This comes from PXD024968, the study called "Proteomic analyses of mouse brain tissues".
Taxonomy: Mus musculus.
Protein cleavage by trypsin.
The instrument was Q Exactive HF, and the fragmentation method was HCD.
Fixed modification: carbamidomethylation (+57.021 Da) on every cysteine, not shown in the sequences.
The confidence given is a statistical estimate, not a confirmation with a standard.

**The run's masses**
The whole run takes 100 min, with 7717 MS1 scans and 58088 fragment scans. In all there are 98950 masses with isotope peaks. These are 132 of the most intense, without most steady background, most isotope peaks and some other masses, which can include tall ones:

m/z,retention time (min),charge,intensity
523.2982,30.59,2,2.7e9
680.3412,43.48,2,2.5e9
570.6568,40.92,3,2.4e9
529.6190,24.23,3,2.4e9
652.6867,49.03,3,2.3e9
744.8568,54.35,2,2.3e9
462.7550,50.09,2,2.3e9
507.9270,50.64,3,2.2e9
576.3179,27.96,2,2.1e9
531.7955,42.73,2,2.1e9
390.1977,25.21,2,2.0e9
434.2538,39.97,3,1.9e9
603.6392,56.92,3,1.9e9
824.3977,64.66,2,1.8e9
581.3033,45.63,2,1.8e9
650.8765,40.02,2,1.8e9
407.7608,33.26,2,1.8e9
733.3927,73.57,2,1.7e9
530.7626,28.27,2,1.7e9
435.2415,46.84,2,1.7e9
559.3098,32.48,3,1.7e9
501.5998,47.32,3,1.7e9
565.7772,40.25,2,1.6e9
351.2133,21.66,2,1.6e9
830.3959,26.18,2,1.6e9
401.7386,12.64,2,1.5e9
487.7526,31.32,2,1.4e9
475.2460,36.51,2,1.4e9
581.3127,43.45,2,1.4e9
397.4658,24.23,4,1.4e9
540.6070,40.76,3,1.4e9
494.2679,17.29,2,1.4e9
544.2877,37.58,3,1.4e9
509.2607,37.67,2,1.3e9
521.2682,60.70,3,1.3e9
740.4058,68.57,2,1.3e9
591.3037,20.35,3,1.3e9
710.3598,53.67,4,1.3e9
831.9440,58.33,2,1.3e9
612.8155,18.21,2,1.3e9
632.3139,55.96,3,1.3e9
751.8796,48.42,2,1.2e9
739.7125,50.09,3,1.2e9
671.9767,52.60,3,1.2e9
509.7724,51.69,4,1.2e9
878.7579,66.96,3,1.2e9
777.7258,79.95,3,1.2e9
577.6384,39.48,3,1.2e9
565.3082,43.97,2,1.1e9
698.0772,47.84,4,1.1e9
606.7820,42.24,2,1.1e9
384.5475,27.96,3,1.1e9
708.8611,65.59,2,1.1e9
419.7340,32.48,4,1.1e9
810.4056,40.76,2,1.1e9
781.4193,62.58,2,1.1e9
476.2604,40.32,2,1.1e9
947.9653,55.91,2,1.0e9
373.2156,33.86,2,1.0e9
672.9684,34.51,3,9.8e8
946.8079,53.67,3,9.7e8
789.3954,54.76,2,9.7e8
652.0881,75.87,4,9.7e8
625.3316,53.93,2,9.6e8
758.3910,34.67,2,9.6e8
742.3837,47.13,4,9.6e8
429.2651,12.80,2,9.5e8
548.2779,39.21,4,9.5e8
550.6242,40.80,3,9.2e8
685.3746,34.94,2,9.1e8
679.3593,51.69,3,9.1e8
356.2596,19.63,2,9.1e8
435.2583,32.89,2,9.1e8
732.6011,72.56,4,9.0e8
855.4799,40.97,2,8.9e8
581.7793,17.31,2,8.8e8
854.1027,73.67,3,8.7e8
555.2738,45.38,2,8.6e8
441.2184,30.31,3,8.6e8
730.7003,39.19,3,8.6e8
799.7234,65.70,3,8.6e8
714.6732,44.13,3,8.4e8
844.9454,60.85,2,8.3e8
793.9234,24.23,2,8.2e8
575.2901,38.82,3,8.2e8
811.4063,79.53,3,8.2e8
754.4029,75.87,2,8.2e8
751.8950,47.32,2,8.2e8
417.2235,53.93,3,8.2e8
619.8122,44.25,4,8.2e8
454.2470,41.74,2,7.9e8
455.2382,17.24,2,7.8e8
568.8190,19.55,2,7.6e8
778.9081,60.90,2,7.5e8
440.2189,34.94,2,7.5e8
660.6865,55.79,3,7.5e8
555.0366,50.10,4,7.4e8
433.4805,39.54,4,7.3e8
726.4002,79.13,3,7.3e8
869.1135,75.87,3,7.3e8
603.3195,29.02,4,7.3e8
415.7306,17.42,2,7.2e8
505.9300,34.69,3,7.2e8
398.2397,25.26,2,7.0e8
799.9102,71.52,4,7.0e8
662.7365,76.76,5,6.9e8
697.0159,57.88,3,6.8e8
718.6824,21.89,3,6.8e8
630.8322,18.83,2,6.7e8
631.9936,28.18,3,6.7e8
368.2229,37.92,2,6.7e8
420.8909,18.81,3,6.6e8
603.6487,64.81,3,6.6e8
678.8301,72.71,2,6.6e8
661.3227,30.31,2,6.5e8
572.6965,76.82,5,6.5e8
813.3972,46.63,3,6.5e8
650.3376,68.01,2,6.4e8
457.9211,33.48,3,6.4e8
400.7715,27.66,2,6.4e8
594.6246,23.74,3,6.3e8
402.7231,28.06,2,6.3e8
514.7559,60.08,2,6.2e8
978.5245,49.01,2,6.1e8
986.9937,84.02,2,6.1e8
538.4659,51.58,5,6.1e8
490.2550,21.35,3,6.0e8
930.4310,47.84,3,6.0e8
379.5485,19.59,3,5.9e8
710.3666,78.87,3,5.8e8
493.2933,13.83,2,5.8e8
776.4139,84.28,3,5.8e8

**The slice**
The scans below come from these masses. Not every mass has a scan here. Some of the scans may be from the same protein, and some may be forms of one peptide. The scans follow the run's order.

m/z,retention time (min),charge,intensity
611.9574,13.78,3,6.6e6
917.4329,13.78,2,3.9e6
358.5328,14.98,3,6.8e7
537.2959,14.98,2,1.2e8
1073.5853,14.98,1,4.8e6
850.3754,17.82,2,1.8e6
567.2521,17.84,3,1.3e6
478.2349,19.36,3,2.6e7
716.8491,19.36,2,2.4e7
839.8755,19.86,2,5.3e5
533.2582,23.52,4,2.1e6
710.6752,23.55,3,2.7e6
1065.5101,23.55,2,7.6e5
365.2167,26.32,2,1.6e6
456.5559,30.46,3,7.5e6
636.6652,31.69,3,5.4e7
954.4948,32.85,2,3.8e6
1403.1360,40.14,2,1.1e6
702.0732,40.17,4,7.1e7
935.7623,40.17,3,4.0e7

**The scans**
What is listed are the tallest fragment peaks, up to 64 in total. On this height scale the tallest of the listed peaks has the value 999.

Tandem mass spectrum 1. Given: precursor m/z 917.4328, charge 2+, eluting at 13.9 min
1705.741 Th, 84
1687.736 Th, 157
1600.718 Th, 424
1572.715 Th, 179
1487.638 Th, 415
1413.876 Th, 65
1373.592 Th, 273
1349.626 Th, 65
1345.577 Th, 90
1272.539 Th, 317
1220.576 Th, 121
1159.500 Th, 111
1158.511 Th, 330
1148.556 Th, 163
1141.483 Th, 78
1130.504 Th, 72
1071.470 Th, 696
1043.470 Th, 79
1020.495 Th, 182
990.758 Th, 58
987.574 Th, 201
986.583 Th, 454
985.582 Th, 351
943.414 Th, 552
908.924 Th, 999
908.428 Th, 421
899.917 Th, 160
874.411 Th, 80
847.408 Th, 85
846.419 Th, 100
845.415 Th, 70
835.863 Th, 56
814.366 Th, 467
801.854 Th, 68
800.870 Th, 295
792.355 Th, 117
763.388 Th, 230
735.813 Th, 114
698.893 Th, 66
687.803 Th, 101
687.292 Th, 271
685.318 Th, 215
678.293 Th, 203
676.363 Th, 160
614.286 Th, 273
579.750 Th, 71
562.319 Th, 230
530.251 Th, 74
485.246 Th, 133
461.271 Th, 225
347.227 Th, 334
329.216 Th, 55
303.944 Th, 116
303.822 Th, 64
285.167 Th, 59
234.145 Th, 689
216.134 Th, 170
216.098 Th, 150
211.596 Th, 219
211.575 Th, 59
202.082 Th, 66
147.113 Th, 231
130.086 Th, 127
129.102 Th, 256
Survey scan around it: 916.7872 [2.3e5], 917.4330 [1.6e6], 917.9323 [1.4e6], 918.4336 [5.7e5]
Peak assignments: 147.113 (y1 +K) | 234.145 (y2 +S) | 347.227 (y3 +L) | 461.271 (y4 +N) | 562.319 (y5 +T) | 676.363 (y6 +N) | 763.388 (y7 +S) | 1020.495 (y9 +EQ) | 1220.576 (y11 +AE) | 1349.626 (y12 +E) | 285.167 (b2 +RQ) | 485.246 (b4 +AE) | 614.286 (b5 +E) | 685.318 (b6 +A) | 814.366 (b7 +E) | 943.414 (b8 +E) | 1071.470 (b9 +Q) | 1158.511 (b10 +S) | 579.750 (b10²⁺) | 1272.539 (b11 +N) | 1373.592 (b12 +T) | 687.292 (b12²⁺) | 1487.638 (b13 +N) | 1600.718 (b14 +L) | 800.870 (b14²⁺) | 1687.736 (b15 +S) | 129.102 (y1-H2O) | 130.086 (y1-NH3) | 216.134 (y2-H2O) | 329.216 (y3-H2O) | 874.411 (y8-NH3) | 1141.483 (b10-NH3) | 678.293 (b12-H2O²⁺) | 735.813 (b13-NH3²⁺) | 792.355 (b14-NH3²⁺) | 835.863 (b15-NH3²⁺) | 1043.470 (a9) | 1130.504 (a10) | 1572.715 (a14) | 908.428 (prec-H2O²⁺) | 908.924 (prec-NH3²⁺) | 202.082 (int(SN)) | 216.098 (int(QS))
Proposed sequence: RQAEEAEEQSNTNLSK - confident

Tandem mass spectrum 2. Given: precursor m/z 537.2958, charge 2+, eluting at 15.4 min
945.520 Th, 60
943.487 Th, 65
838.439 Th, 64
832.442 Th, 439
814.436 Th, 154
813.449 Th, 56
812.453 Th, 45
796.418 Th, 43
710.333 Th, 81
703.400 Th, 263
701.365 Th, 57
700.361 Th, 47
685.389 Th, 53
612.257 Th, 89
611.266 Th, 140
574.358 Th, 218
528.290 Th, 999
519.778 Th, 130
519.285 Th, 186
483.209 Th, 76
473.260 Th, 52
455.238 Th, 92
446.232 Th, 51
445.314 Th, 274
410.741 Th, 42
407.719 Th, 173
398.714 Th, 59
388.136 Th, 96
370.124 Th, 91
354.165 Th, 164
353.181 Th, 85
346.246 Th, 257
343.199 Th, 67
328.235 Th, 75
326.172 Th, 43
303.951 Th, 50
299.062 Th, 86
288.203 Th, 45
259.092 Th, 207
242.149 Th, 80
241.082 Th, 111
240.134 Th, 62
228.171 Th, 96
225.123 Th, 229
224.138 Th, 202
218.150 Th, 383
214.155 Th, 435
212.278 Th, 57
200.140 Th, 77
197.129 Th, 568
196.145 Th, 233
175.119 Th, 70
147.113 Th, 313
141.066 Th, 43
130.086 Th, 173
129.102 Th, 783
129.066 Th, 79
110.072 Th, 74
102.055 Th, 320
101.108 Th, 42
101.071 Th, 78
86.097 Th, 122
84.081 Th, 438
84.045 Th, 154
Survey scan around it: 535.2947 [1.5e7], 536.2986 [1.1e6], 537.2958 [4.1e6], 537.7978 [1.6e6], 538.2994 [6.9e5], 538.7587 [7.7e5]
Peak assignments: 147.113 (y1 +K) | 218.150 (y2 +A) | 346.246 (y3 +K) | 445.314 (y4 +V) | 574.358 (y5 +E) | 703.400 (y6 +E) | 832.442 (y7 +E) | 945.520 (y8 +L) | 473.260 (y8²⁺) | 242.149 (b2 +QL) | 129.102 (y1-H2O) | 130.086 (y1-NH3) | 200.140 (y2-H2O) | 328.235 (y3-H2O) | 685.389 (y6-H2O) | 814.436 (y7-H2O) | 407.719 (y7-H2O²⁺) | 224.138 (b2-H2O) | 225.123 (b2-NH3) | 353.181 (b3-H2O) | 354.165 (b3-NH3) | 483.209 (b4-NH3) | 611.266 (b5-H2O) | 612.257 (b5-NH3) | 710.333 (b6-H2O) | 838.439 (b7-H2O) | 455.238 (b8-H2O²⁺) | 101.071 (a1) | 214.155 (a2) | 343.199 (a3) | 528.290 (prec-H2O²⁺) | 228.171 (int(VK)) | 241.082 (int(EE-H2O)) | 259.092 (int(EE)) | 370.124 (int(EEE-H2O)) | 388.136 (int(EEE)) | 84.045 (imm(E-H2O)) | 84.081 (imm(K-NH3)) | 86.097 (imm(L/I)) | 101.108 (imm(K)) | 102.055 (imm(E))
Proposed sequence: QLEEEVKAK - confident

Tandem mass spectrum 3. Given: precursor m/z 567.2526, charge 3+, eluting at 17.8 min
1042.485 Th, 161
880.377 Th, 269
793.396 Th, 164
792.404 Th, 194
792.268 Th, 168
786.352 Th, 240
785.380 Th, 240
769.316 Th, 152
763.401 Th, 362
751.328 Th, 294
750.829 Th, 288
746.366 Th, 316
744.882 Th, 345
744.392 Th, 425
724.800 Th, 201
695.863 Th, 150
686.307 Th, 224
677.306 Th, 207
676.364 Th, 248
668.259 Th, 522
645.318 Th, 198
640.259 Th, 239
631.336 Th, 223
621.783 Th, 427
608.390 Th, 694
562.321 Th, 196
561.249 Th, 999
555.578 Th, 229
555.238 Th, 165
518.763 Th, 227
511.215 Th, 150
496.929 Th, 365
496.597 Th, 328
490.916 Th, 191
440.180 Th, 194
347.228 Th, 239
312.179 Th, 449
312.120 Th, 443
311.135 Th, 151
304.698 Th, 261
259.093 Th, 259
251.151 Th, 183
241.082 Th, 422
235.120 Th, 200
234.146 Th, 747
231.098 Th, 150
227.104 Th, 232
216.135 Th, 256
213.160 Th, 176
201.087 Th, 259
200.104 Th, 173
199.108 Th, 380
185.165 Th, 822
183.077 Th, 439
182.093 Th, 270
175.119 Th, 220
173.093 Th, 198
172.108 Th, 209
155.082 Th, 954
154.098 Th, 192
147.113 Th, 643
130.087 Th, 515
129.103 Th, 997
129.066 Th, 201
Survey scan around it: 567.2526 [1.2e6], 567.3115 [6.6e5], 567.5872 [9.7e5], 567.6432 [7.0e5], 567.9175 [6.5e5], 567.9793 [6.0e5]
Relative to scan 1, the neutral mass is about 134.12 Da lighter. Recurring here: that scan's y1, y2, y3, y5, y6 and y7.
Peak assignments: 147.113 (y1 +K) | 234.146 (y2 +S) | 347.228 (y3 +L) | 562.321 (y5 +TN) | 676.364 (y6 +N) | 763.401 (y7 +S) | 1042.485 (y9 +E[Cation:Na]Q) | 621.783 (y11²⁺ +AE) | 686.307 (y12²⁺ +E) | 750.829 (y13²⁺ +E) | 786.352 (y14²⁺ +A) | 200.104 (b2 +QA) | 129.103 (y1-H2O) | 130.087 (y1-NH3) | 216.135 (y2-H2O) | 746.366 (y7-NH3) | 677.306 (y12-H2O²⁺) | 182.093 (b2-H2O) | 183.077 (b2-NH3) | 311.135 (b3-H2O) | 312.120 (b3-NH3) | 440.180 (b4-H2O) | 511.215 (b5-H2O) | 640.259 (b6-H2O) | 792.268 (b7-NH3) | 172.108 (a2) | 561.249 (prec-H2O³⁺) | 173.093 (int(AE-CO)) | 201.087 (int(AE)) | 231.098 (int(EE-CO)) | 241.082 (int(EE-H2O)) | 259.093 (int(EE)) | 751.328 (y13²⁺ 13C)
Proposed sequence: QAEEAEEQSNTNLSK and a sodium ion in place of a proton (+21.982 Da), position not fixed by the fragments - fairly confident

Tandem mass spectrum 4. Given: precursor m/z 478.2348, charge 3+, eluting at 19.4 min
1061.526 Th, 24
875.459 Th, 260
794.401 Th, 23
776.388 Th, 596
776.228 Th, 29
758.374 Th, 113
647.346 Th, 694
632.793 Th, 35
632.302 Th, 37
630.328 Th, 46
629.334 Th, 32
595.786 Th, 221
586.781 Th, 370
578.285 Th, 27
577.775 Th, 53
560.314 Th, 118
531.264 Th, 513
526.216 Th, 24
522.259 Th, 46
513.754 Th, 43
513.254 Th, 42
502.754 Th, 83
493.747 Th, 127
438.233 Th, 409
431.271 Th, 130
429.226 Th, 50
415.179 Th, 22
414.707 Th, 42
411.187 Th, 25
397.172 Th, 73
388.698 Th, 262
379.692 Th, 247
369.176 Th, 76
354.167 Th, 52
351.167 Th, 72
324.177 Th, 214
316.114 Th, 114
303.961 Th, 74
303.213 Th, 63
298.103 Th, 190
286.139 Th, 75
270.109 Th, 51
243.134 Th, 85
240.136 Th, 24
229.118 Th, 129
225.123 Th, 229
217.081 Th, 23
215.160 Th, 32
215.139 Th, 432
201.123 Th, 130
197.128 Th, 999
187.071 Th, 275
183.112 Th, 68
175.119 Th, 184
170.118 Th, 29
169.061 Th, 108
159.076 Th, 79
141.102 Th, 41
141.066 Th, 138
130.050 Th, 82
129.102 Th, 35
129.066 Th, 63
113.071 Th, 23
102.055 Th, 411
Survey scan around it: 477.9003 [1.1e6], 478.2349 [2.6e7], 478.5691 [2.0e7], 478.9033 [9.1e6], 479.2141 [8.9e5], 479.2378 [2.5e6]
Peak assignments: 175.119 (y1 +R) | 303.213 (y2 +K) | 431.271 (y3 +Q) | 560.314 (y4 +E) | 647.346 (y5 +S) | 324.177 (y5²⁺) | 776.388 (y6 +E) | 388.698 (y6²⁺) | 875.459 (y7 +V) | 438.233 (y7²⁺) | 502.754 (y8²⁺ +E) | 1061.526 (y9 +G) | 531.264 (y9²⁺) | 595.786 (y10²⁺ +E) | 243.134 (b2 +EL) | 629.334 (y5-H2O) | 758.374 (y6-H2O) | 379.692 (y6-H2O²⁺) | 429.226 (y7-H2O²⁺) | 493.747 (y8-H2O²⁺) | 522.259 (y9-H2O²⁺) | 586.781 (y10-H2O²⁺) | 225.123 (b2-H2O) | 354.167 (b3-H2O) | 411.187 (b4-H2O) | 102.055 (a1) | 215.139 (a2) | 159.076 (int(EG-CO)) | 169.061 (int(EG-H2O)) | 187.071 (int(EG)) | 201.123 (int(EV-CO)) | 217.081 (int(ES)) | 229.118 (int(EV)) | 286.139 (int(GEV)) | 298.103 (int(EGE-H2O)) | 316.114 (int(EGE)) | 415.179 (int(EGEV))
Proposed sequence: ELEGEVESEQKR - confident

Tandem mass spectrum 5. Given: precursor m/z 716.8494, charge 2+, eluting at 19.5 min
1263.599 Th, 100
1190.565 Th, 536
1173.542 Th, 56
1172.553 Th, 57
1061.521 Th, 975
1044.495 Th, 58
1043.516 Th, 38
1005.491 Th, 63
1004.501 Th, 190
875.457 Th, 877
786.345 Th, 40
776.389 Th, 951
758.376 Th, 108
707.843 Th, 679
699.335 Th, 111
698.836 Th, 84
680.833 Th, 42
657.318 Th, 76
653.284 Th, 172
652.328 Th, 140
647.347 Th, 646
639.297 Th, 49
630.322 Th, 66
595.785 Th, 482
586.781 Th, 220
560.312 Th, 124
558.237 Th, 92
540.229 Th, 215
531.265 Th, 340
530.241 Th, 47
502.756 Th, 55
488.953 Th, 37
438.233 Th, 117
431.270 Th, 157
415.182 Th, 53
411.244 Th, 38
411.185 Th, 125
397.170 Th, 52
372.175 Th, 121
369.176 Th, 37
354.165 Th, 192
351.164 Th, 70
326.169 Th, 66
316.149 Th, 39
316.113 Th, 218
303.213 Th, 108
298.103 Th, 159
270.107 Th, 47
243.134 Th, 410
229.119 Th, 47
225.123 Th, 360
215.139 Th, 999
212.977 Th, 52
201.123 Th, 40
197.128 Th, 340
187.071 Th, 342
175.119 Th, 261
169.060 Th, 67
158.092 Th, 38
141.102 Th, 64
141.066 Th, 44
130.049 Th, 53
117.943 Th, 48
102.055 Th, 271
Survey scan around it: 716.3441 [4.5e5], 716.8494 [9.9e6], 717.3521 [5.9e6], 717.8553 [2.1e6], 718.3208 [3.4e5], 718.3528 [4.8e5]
The same neutral mass as scan 4, at another charge and at about the same time. Shared peaks include scan 4's y5, y6, y7, y7²⁺, y8²⁺, y9, y9²⁺ and y10²⁺.
Peak assignments: 175.119 (y1 +R) | 303.213 (y2 +K) | 431.270 (y3 +Q) | 560.312 (y4 +E) | 647.347 (y5 +S) | 776.389 (y6 +E) | 875.457 (y7 +V) | 438.233 (y7²⁺) | 1004.501 (y8 +E) | 502.756 (y8²⁺) | 1061.521 (y9 +G) | 531.265 (y9²⁺) | 1190.565 (y10 +E) | 595.785 (y10²⁺) | 652.328 (y11²⁺ +L) | 243.134 (b2 +EL) | 372.175 (b3 +E) | 558.237 (b5 +GE) | 786.345 (b7 +VE) | 158.092 (y1-NH3) | 630.322 (y5-NH3) | 758.376 (y6-H2O) | 1043.516 (y9-H2O) | 1044.495 (y9-NH3) | 1172.553 (y10-H2O) | 1173.542 (y10-NH3) | 586.781 (y10-H2O²⁺) | 225.123 (b2-H2O) | 354.165 (b3-H2O) | 411.185 (b4-H2O) | 540.229 (b5-H2O) | 639.297 (b6-H2O) | 102.055 (a1) | 215.139 (a2) | 530.241 (a5) | 707.843 (prec-H2O²⁺) | 169.060 (int(EG-H2O)) | 187.071 (int(EG)) | 201.123 (int(EV-CO)) | 229.119 (int(EV)) | 298.103 (int(EGE-H2O)) | 316.113 (int(EGE)) | 316.149 (int(VES)) | 415.182 (int(EGEV))
Proposed sequence: ELEGEVESEQKR - confident

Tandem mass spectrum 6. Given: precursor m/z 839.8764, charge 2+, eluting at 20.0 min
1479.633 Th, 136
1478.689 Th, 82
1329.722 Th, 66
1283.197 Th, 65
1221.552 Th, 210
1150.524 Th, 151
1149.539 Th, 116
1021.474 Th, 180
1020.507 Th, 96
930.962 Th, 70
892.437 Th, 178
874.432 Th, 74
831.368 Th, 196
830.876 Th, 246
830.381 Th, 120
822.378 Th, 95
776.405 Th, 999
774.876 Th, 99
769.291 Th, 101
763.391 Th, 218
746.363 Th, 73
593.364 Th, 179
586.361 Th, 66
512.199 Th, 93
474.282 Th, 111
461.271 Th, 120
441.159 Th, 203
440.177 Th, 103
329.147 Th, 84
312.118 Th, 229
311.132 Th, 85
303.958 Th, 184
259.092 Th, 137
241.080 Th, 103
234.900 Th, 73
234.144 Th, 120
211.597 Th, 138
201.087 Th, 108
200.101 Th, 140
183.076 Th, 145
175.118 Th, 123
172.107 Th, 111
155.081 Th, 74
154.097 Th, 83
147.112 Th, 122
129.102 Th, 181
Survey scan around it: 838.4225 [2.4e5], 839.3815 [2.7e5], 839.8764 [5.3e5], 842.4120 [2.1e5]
Compared with scan 3, the neutral mass is about 21.00 Da lighter. Recurring here: that scan's b2, y1, y2 and y7. Shifted by that mass: that scan's y9 to 1021.474.
Peak assignments: 147.112 (y1 +K) | 234.144 (y2 +S) | 461.271 (y4 +NL) | 763.391 (y7 +SNT) | 892.437 (y8 +Q[Deamidated]) | 1021.474 (y9 +E) | 1150.524 (y10 +E) | 1221.552 (y11 +A) | 1479.633 (y13 +EE) | 200.101 (b2 +QA) | 329.147 (b3 +E) | 129.102 (y1-H2O) | 746.363 (y7-NH3) | 874.432 (y8-H2O) | 183.076 (b2-NH3) | 311.132 (b3-H2O) | 312.118 (b3-NH3) | 440.177 (b4-H2O) | 441.159 (b4-NH3) | 512.199 (b5-NH3) | 769.291 (b7-H2O) | 172.107 (a2) | 830.876 (prec-H2O²⁺) | 831.368 (prec-NH3²⁺) | 201.087 (int(AE)) | 241.080 (int(EE-H2O)) | 259.092 (int(EE))
Proposed sequence: QAEEAEEQ[Deamidated]SNTNLSK - fairly confident

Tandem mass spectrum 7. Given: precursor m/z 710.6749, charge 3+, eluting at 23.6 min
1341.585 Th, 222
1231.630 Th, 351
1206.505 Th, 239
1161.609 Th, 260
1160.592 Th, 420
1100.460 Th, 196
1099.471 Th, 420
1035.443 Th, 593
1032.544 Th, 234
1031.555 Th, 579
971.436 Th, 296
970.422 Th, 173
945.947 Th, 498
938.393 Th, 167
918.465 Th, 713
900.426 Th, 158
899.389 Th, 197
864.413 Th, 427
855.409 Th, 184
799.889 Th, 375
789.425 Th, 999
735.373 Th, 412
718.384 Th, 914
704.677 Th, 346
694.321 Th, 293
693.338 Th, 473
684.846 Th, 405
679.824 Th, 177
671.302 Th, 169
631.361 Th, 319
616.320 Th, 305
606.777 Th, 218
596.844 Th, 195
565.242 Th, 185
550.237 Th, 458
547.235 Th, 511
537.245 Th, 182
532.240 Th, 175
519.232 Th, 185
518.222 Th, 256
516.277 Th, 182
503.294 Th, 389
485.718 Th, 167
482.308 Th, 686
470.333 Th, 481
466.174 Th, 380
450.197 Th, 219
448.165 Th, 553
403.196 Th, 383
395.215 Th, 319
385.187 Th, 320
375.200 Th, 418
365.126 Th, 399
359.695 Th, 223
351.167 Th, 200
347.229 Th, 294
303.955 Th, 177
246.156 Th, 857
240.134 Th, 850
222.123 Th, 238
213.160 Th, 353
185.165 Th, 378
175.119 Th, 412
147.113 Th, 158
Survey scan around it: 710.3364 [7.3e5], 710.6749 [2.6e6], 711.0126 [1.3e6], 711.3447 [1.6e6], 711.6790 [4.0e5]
Peak assignments: 175.119 (y1 +R) | 246.156 (y2 +A) | 375.200 (y3 +E) | 503.294 (y4 +K) | 631.361 (y5 +Q) | 718.384 (y6 +S) | 359.695 (y6²⁺) | 789.425 (y7 +A) | 395.215 (y7²⁺) | 918.465 (y8 +E) | 1031.555 (y9 +L) | 516.277 (y9²⁺) | 1160.592 (y10 +E) | 1231.630 (y11 +A) | 616.320 (y11²⁺) | 684.846 (y12²⁺ +H) | 735.373 (y13²⁺ +T) | 799.889 (y14²⁺ +E) | 864.413 (y15²⁺ +E) | 945.947 (y16²⁺ +Y) | 240.134 (b2 +[Gln->pyro-Glu]-QK) | 403.196 (b3 +Y) | 532.240 (b4 +E) | 899.389 (b7 +ETH) | 450.197 (b7²⁺) | 970.422 (b8 +A) | 485.718 (b8²⁺) | 1099.471 (b9 +E) | 550.237 (b9²⁺) | 606.777 (b10²⁺ +L) | 1341.585 (b11 +E) | 671.302 (b11²⁺) | 855.409 (y15-H2O²⁺) | 222.123 (b2-H2O) | 385.187 (b3-H2O) | 704.677 (prec-H2O³⁺)
Proposed sequence: [Gln->pyro-Glu]-QKYEETHAELEASQKEAR - confident

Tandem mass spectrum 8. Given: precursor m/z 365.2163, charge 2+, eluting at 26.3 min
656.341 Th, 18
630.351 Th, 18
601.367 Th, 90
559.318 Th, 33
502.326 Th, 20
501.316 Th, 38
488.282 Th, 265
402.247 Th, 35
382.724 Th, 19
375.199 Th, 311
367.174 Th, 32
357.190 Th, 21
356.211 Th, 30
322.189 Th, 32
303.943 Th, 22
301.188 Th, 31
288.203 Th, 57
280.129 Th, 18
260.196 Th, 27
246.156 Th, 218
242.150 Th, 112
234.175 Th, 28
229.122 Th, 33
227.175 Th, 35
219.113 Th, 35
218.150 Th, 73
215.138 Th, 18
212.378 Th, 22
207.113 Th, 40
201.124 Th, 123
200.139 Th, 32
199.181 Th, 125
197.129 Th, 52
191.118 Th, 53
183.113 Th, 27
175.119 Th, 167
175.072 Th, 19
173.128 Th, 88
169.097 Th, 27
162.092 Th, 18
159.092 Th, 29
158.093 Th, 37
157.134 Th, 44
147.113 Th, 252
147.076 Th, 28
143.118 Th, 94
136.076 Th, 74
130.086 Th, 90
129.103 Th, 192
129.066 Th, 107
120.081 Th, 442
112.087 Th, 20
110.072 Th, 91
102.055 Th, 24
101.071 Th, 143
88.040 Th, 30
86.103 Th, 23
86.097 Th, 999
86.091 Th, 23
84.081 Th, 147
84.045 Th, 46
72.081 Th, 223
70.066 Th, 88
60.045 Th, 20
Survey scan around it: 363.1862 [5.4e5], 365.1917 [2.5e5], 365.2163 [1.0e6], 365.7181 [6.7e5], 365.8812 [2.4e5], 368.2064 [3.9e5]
Peak assignments: 175.119 (y1 +R) | 246.156 (y2 +A) | 375.199 (y3 +E) | 488.282 (y4 +L) | 601.367 (y5 +L) | 301.188 (y5²⁺) | 129.066 (b2 +GA) | 242.150 (b3 +L) | 158.093 (y1-NH3) | 357.190 (y3-H2O) | 101.071 (a2) | 356.211 (prec-H2O²⁺) | 199.181 (int(LL-CO)) | 227.175 (int(LL)) | 84.045 (imm(E-H2O)) | 86.097 (imm(L/I)) | 102.055 (imm(E)) | 112.087 (imm(R-NH3))
Proposed sequence: GALLEAR - leaning

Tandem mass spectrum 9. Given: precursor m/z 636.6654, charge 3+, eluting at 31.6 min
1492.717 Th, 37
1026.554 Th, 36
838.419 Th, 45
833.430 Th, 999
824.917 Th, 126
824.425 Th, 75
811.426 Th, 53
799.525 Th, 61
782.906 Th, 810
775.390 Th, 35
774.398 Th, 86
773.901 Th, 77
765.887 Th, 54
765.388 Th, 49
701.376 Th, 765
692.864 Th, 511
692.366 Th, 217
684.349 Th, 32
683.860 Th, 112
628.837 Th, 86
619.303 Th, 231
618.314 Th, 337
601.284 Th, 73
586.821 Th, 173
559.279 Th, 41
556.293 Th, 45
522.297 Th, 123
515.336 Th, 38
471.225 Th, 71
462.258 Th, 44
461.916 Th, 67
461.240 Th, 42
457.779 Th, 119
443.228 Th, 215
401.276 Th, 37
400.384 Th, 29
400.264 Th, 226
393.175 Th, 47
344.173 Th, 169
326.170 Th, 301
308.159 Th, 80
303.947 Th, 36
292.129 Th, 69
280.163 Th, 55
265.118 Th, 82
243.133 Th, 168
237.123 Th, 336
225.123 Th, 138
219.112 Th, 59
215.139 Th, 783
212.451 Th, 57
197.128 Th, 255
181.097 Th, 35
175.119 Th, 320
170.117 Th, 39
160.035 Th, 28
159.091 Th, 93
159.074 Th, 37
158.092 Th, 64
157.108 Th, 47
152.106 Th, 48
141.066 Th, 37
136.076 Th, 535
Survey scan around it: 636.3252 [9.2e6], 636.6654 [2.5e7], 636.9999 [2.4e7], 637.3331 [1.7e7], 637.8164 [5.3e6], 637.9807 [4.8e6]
Peak assignments: 175.119 (y1 +R) | 799.525 (y6) | 400.264 (y6²⁺) | 457.779 (y7²⁺ +D) | 522.297 (y8²⁺ +E) | 586.821 (y9²⁺ +E) | 701.376 (y11²⁺ +QT) | 782.906 (y12²⁺ +Y) | 833.430 (y13²⁺ +T) | 243.133 (b2 +EL) | 157.108 (y1-H2O) | 158.092 (y1-NH3) | 628.837 (y10-NH3²⁺) | 692.366 (y11-H2O²⁺) | 692.864 (y11-NH3²⁺) | 773.901 (y12-H2O²⁺) | 774.398 (y12-NH3²⁺) | 824.425 (y13-H2O²⁺) | 824.917 (y13-NH3²⁺) | 225.123 (b2-H2O) | 326.170 (b3-H2O) | 215.139 (a2) | 237.123 (int(TY-CO)) | 265.118 (int(TY)) | 292.129 (int(YQ)) | 393.175 (int(TYQ)) | 136.076 (imm(Y))
Proposed sequence: ELTYQTEEDRKNILR - tentative; or ELTYQTEEDRKNLLR - tentative

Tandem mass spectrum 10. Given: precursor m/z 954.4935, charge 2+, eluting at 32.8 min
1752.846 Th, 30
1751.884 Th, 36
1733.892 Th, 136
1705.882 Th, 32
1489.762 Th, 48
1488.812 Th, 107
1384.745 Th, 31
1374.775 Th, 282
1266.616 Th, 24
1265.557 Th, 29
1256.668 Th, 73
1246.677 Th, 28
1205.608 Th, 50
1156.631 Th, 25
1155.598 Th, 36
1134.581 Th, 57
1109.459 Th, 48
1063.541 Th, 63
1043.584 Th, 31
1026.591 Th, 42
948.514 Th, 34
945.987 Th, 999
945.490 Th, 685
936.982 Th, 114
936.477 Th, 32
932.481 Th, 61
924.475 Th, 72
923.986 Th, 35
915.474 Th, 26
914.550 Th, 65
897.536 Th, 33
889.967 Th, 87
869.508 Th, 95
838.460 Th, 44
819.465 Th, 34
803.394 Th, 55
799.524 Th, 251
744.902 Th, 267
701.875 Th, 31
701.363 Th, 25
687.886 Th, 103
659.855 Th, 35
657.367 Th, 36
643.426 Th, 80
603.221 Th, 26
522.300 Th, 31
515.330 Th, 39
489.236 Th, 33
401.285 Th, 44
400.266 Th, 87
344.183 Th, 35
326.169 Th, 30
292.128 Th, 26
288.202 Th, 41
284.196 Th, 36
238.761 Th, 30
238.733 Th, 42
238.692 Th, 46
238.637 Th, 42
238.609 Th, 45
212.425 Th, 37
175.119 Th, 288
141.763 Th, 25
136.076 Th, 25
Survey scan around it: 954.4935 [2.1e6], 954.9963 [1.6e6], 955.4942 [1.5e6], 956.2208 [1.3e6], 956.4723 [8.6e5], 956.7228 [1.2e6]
Peak assignments: 175.119 (y1 +R) | 288.202 (y2 +L) | 401.285 (y3 +I) | 515.330 (y4 +N) | 643.426 (y5 +K) | 799.524 (y6 +R) | 914.550 (y7 +D) | 1043.584 (y8 +E) | 522.300 (y8²⁺) | 701.363 (y11²⁺ +QTE) | 889.967 (y14²⁺ +LTY) | 344.183 (b3 +ELT) | 1109.459 (b9) | 1265.557 (b10 +R) | 1733.892 (b14) | 897.536 (y7-NH3) | 1155.598 (y9-NH3) | 1256.668 (y10-NH3) | 326.169 (b3-H2O) | 489.236 (b4-H2O) | 945.490 (prec-H2O²⁺) | 945.987 (prec-NH3²⁺) | 292.128 (int(YQ)) | 136.076 (imm(Y))
Proposed sequence: ELTYQTEEDRKNILR - tentative; or ELTYQTEEDRKNLLR - tentative

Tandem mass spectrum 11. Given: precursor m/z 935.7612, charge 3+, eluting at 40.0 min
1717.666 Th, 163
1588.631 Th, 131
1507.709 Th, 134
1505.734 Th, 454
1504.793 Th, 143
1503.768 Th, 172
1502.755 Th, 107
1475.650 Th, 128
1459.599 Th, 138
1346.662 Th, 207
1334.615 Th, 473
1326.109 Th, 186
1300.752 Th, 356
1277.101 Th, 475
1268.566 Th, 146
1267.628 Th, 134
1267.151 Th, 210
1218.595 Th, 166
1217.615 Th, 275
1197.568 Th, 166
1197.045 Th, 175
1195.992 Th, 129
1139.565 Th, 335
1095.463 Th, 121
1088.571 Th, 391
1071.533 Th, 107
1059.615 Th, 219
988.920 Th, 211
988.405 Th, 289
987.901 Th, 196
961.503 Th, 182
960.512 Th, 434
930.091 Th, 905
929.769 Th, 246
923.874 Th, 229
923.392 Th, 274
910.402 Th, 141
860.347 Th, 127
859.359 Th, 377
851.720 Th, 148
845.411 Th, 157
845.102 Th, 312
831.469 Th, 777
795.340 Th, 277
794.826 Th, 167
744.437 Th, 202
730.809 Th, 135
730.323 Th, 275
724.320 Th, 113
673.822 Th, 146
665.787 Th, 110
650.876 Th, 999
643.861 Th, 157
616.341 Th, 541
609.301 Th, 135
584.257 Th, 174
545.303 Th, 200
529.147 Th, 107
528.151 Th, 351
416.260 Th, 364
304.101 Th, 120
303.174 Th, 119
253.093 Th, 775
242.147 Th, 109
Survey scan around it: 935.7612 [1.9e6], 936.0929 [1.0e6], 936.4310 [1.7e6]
Peak assignments: 303.174 (y2 +QR) | 416.260 (y3 +L) | 545.303 (y4 +E) | 616.341 (y5 +A) | 744.437 (y6 +K) | 831.469 (y7 +S) | 960.512 (y8 +E) | 1088.571 (y9 +Q) | 1217.615 (y10 +E) | 609.301 (y10²⁺) | 1346.662 (y11 +E) | 673.822 (y11²⁺) | 1139.565 (y18²⁺) | 1277.101 (y20²⁺ +CD) | 1334.615 (y21²⁺ +D) | 253.093 (b2 +HD) | 528.151 (b4 +CD) | 910.402 (b7 +LLR) | 584.257 (b9²⁺ +EQ) | 665.787 (b10²⁺ +Y) | 1459.599 (b11 +E) | 730.323 (b11²⁺) | 794.826 (b12²⁺ +E) | 859.359 (b13²⁺ +E) | 923.392 (b14²⁺ +Q) | 987.901 (b15²⁺ +E) | 1095.463 (b17²⁺ +SK) | 1071.533 (y9-NH3) | 1268.566 (y20-NH3²⁺) | 1326.109 (y21-NH3²⁺) | 929.769 (prec-H2O³⁺) | 930.091 (prec-NH3³⁺) | 242.147 (int(LQ)) | 988.405 (b15²⁺ 13C)
Proposed sequence: HDCDLLREQYEEEQESKAELQR - confident

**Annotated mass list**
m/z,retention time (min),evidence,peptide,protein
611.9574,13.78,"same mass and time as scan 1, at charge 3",RQAEEAEEQSNTNLSK,Myh2
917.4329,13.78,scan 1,RQAEEAEEQSNTNLSK,Myh2
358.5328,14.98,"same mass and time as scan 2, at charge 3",QLEEEVKAK,Myh2 (or a close relative)
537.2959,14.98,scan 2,QLEEEVKAK,Myh2 (or a close relative)
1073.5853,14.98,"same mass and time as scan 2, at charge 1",QLEEEVKAK,Myh2 (or a close relative)
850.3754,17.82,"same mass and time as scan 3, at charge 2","QAEEAEEQSNTNLSK plus a sodium ion in place of a proton (+21.982 Da), site not determined",Myh2
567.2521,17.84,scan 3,QAEEAEEQSNTNLSK + a sodium ion in place of a proton (+21.982 Da) (site open),Myh2
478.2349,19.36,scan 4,ELEGEVESEQKR,Myh2
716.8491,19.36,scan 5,ELEGEVESEQKR,Myh2
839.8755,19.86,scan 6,QAEEAEEQ[Deamidated]SNTNLSK,Myh2
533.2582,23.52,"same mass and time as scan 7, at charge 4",[Gln->pyro-Glu]-QKYEETHAELEASQKEAR,Myh2
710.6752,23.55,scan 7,[Gln->pyro-Glu]-QKYEETHAELEASQKEAR,Myh2
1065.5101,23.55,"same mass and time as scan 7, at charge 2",[Gln->pyro-Glu]-QKYEETHAELEASQKEAR,Myh2
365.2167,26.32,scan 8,GALLEAR (uncertain),-
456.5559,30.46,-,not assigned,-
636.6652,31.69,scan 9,ELTYQTEEDRKNILR (I or L uncertain),Myh2 (or a close relative)
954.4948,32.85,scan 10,ELTYQTEEDRKNILR (I or L uncertain),Myh2 (or a close relative)
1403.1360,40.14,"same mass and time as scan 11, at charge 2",HDCDLLREQYEEEQESKAELQR,Myh2
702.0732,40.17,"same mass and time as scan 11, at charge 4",HDCDLLREQYEEEQESKAELQR,Myh2
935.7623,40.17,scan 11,HDCDLLREQYEEEQESKAELQR,Myh2

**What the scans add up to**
- Scans 1, 2, 3, 4, 5, 6, 7, 9, 10 and 11: 7 peptides of Myosin-2 (Myh2, G3UW82). These scans cover residues 1325-1333, 1345-1366, 1465-1482, 1828-1839, 1856-1870 and 1887-1902 of its 1942 residues. 2 of the peptides could also come from a close relative.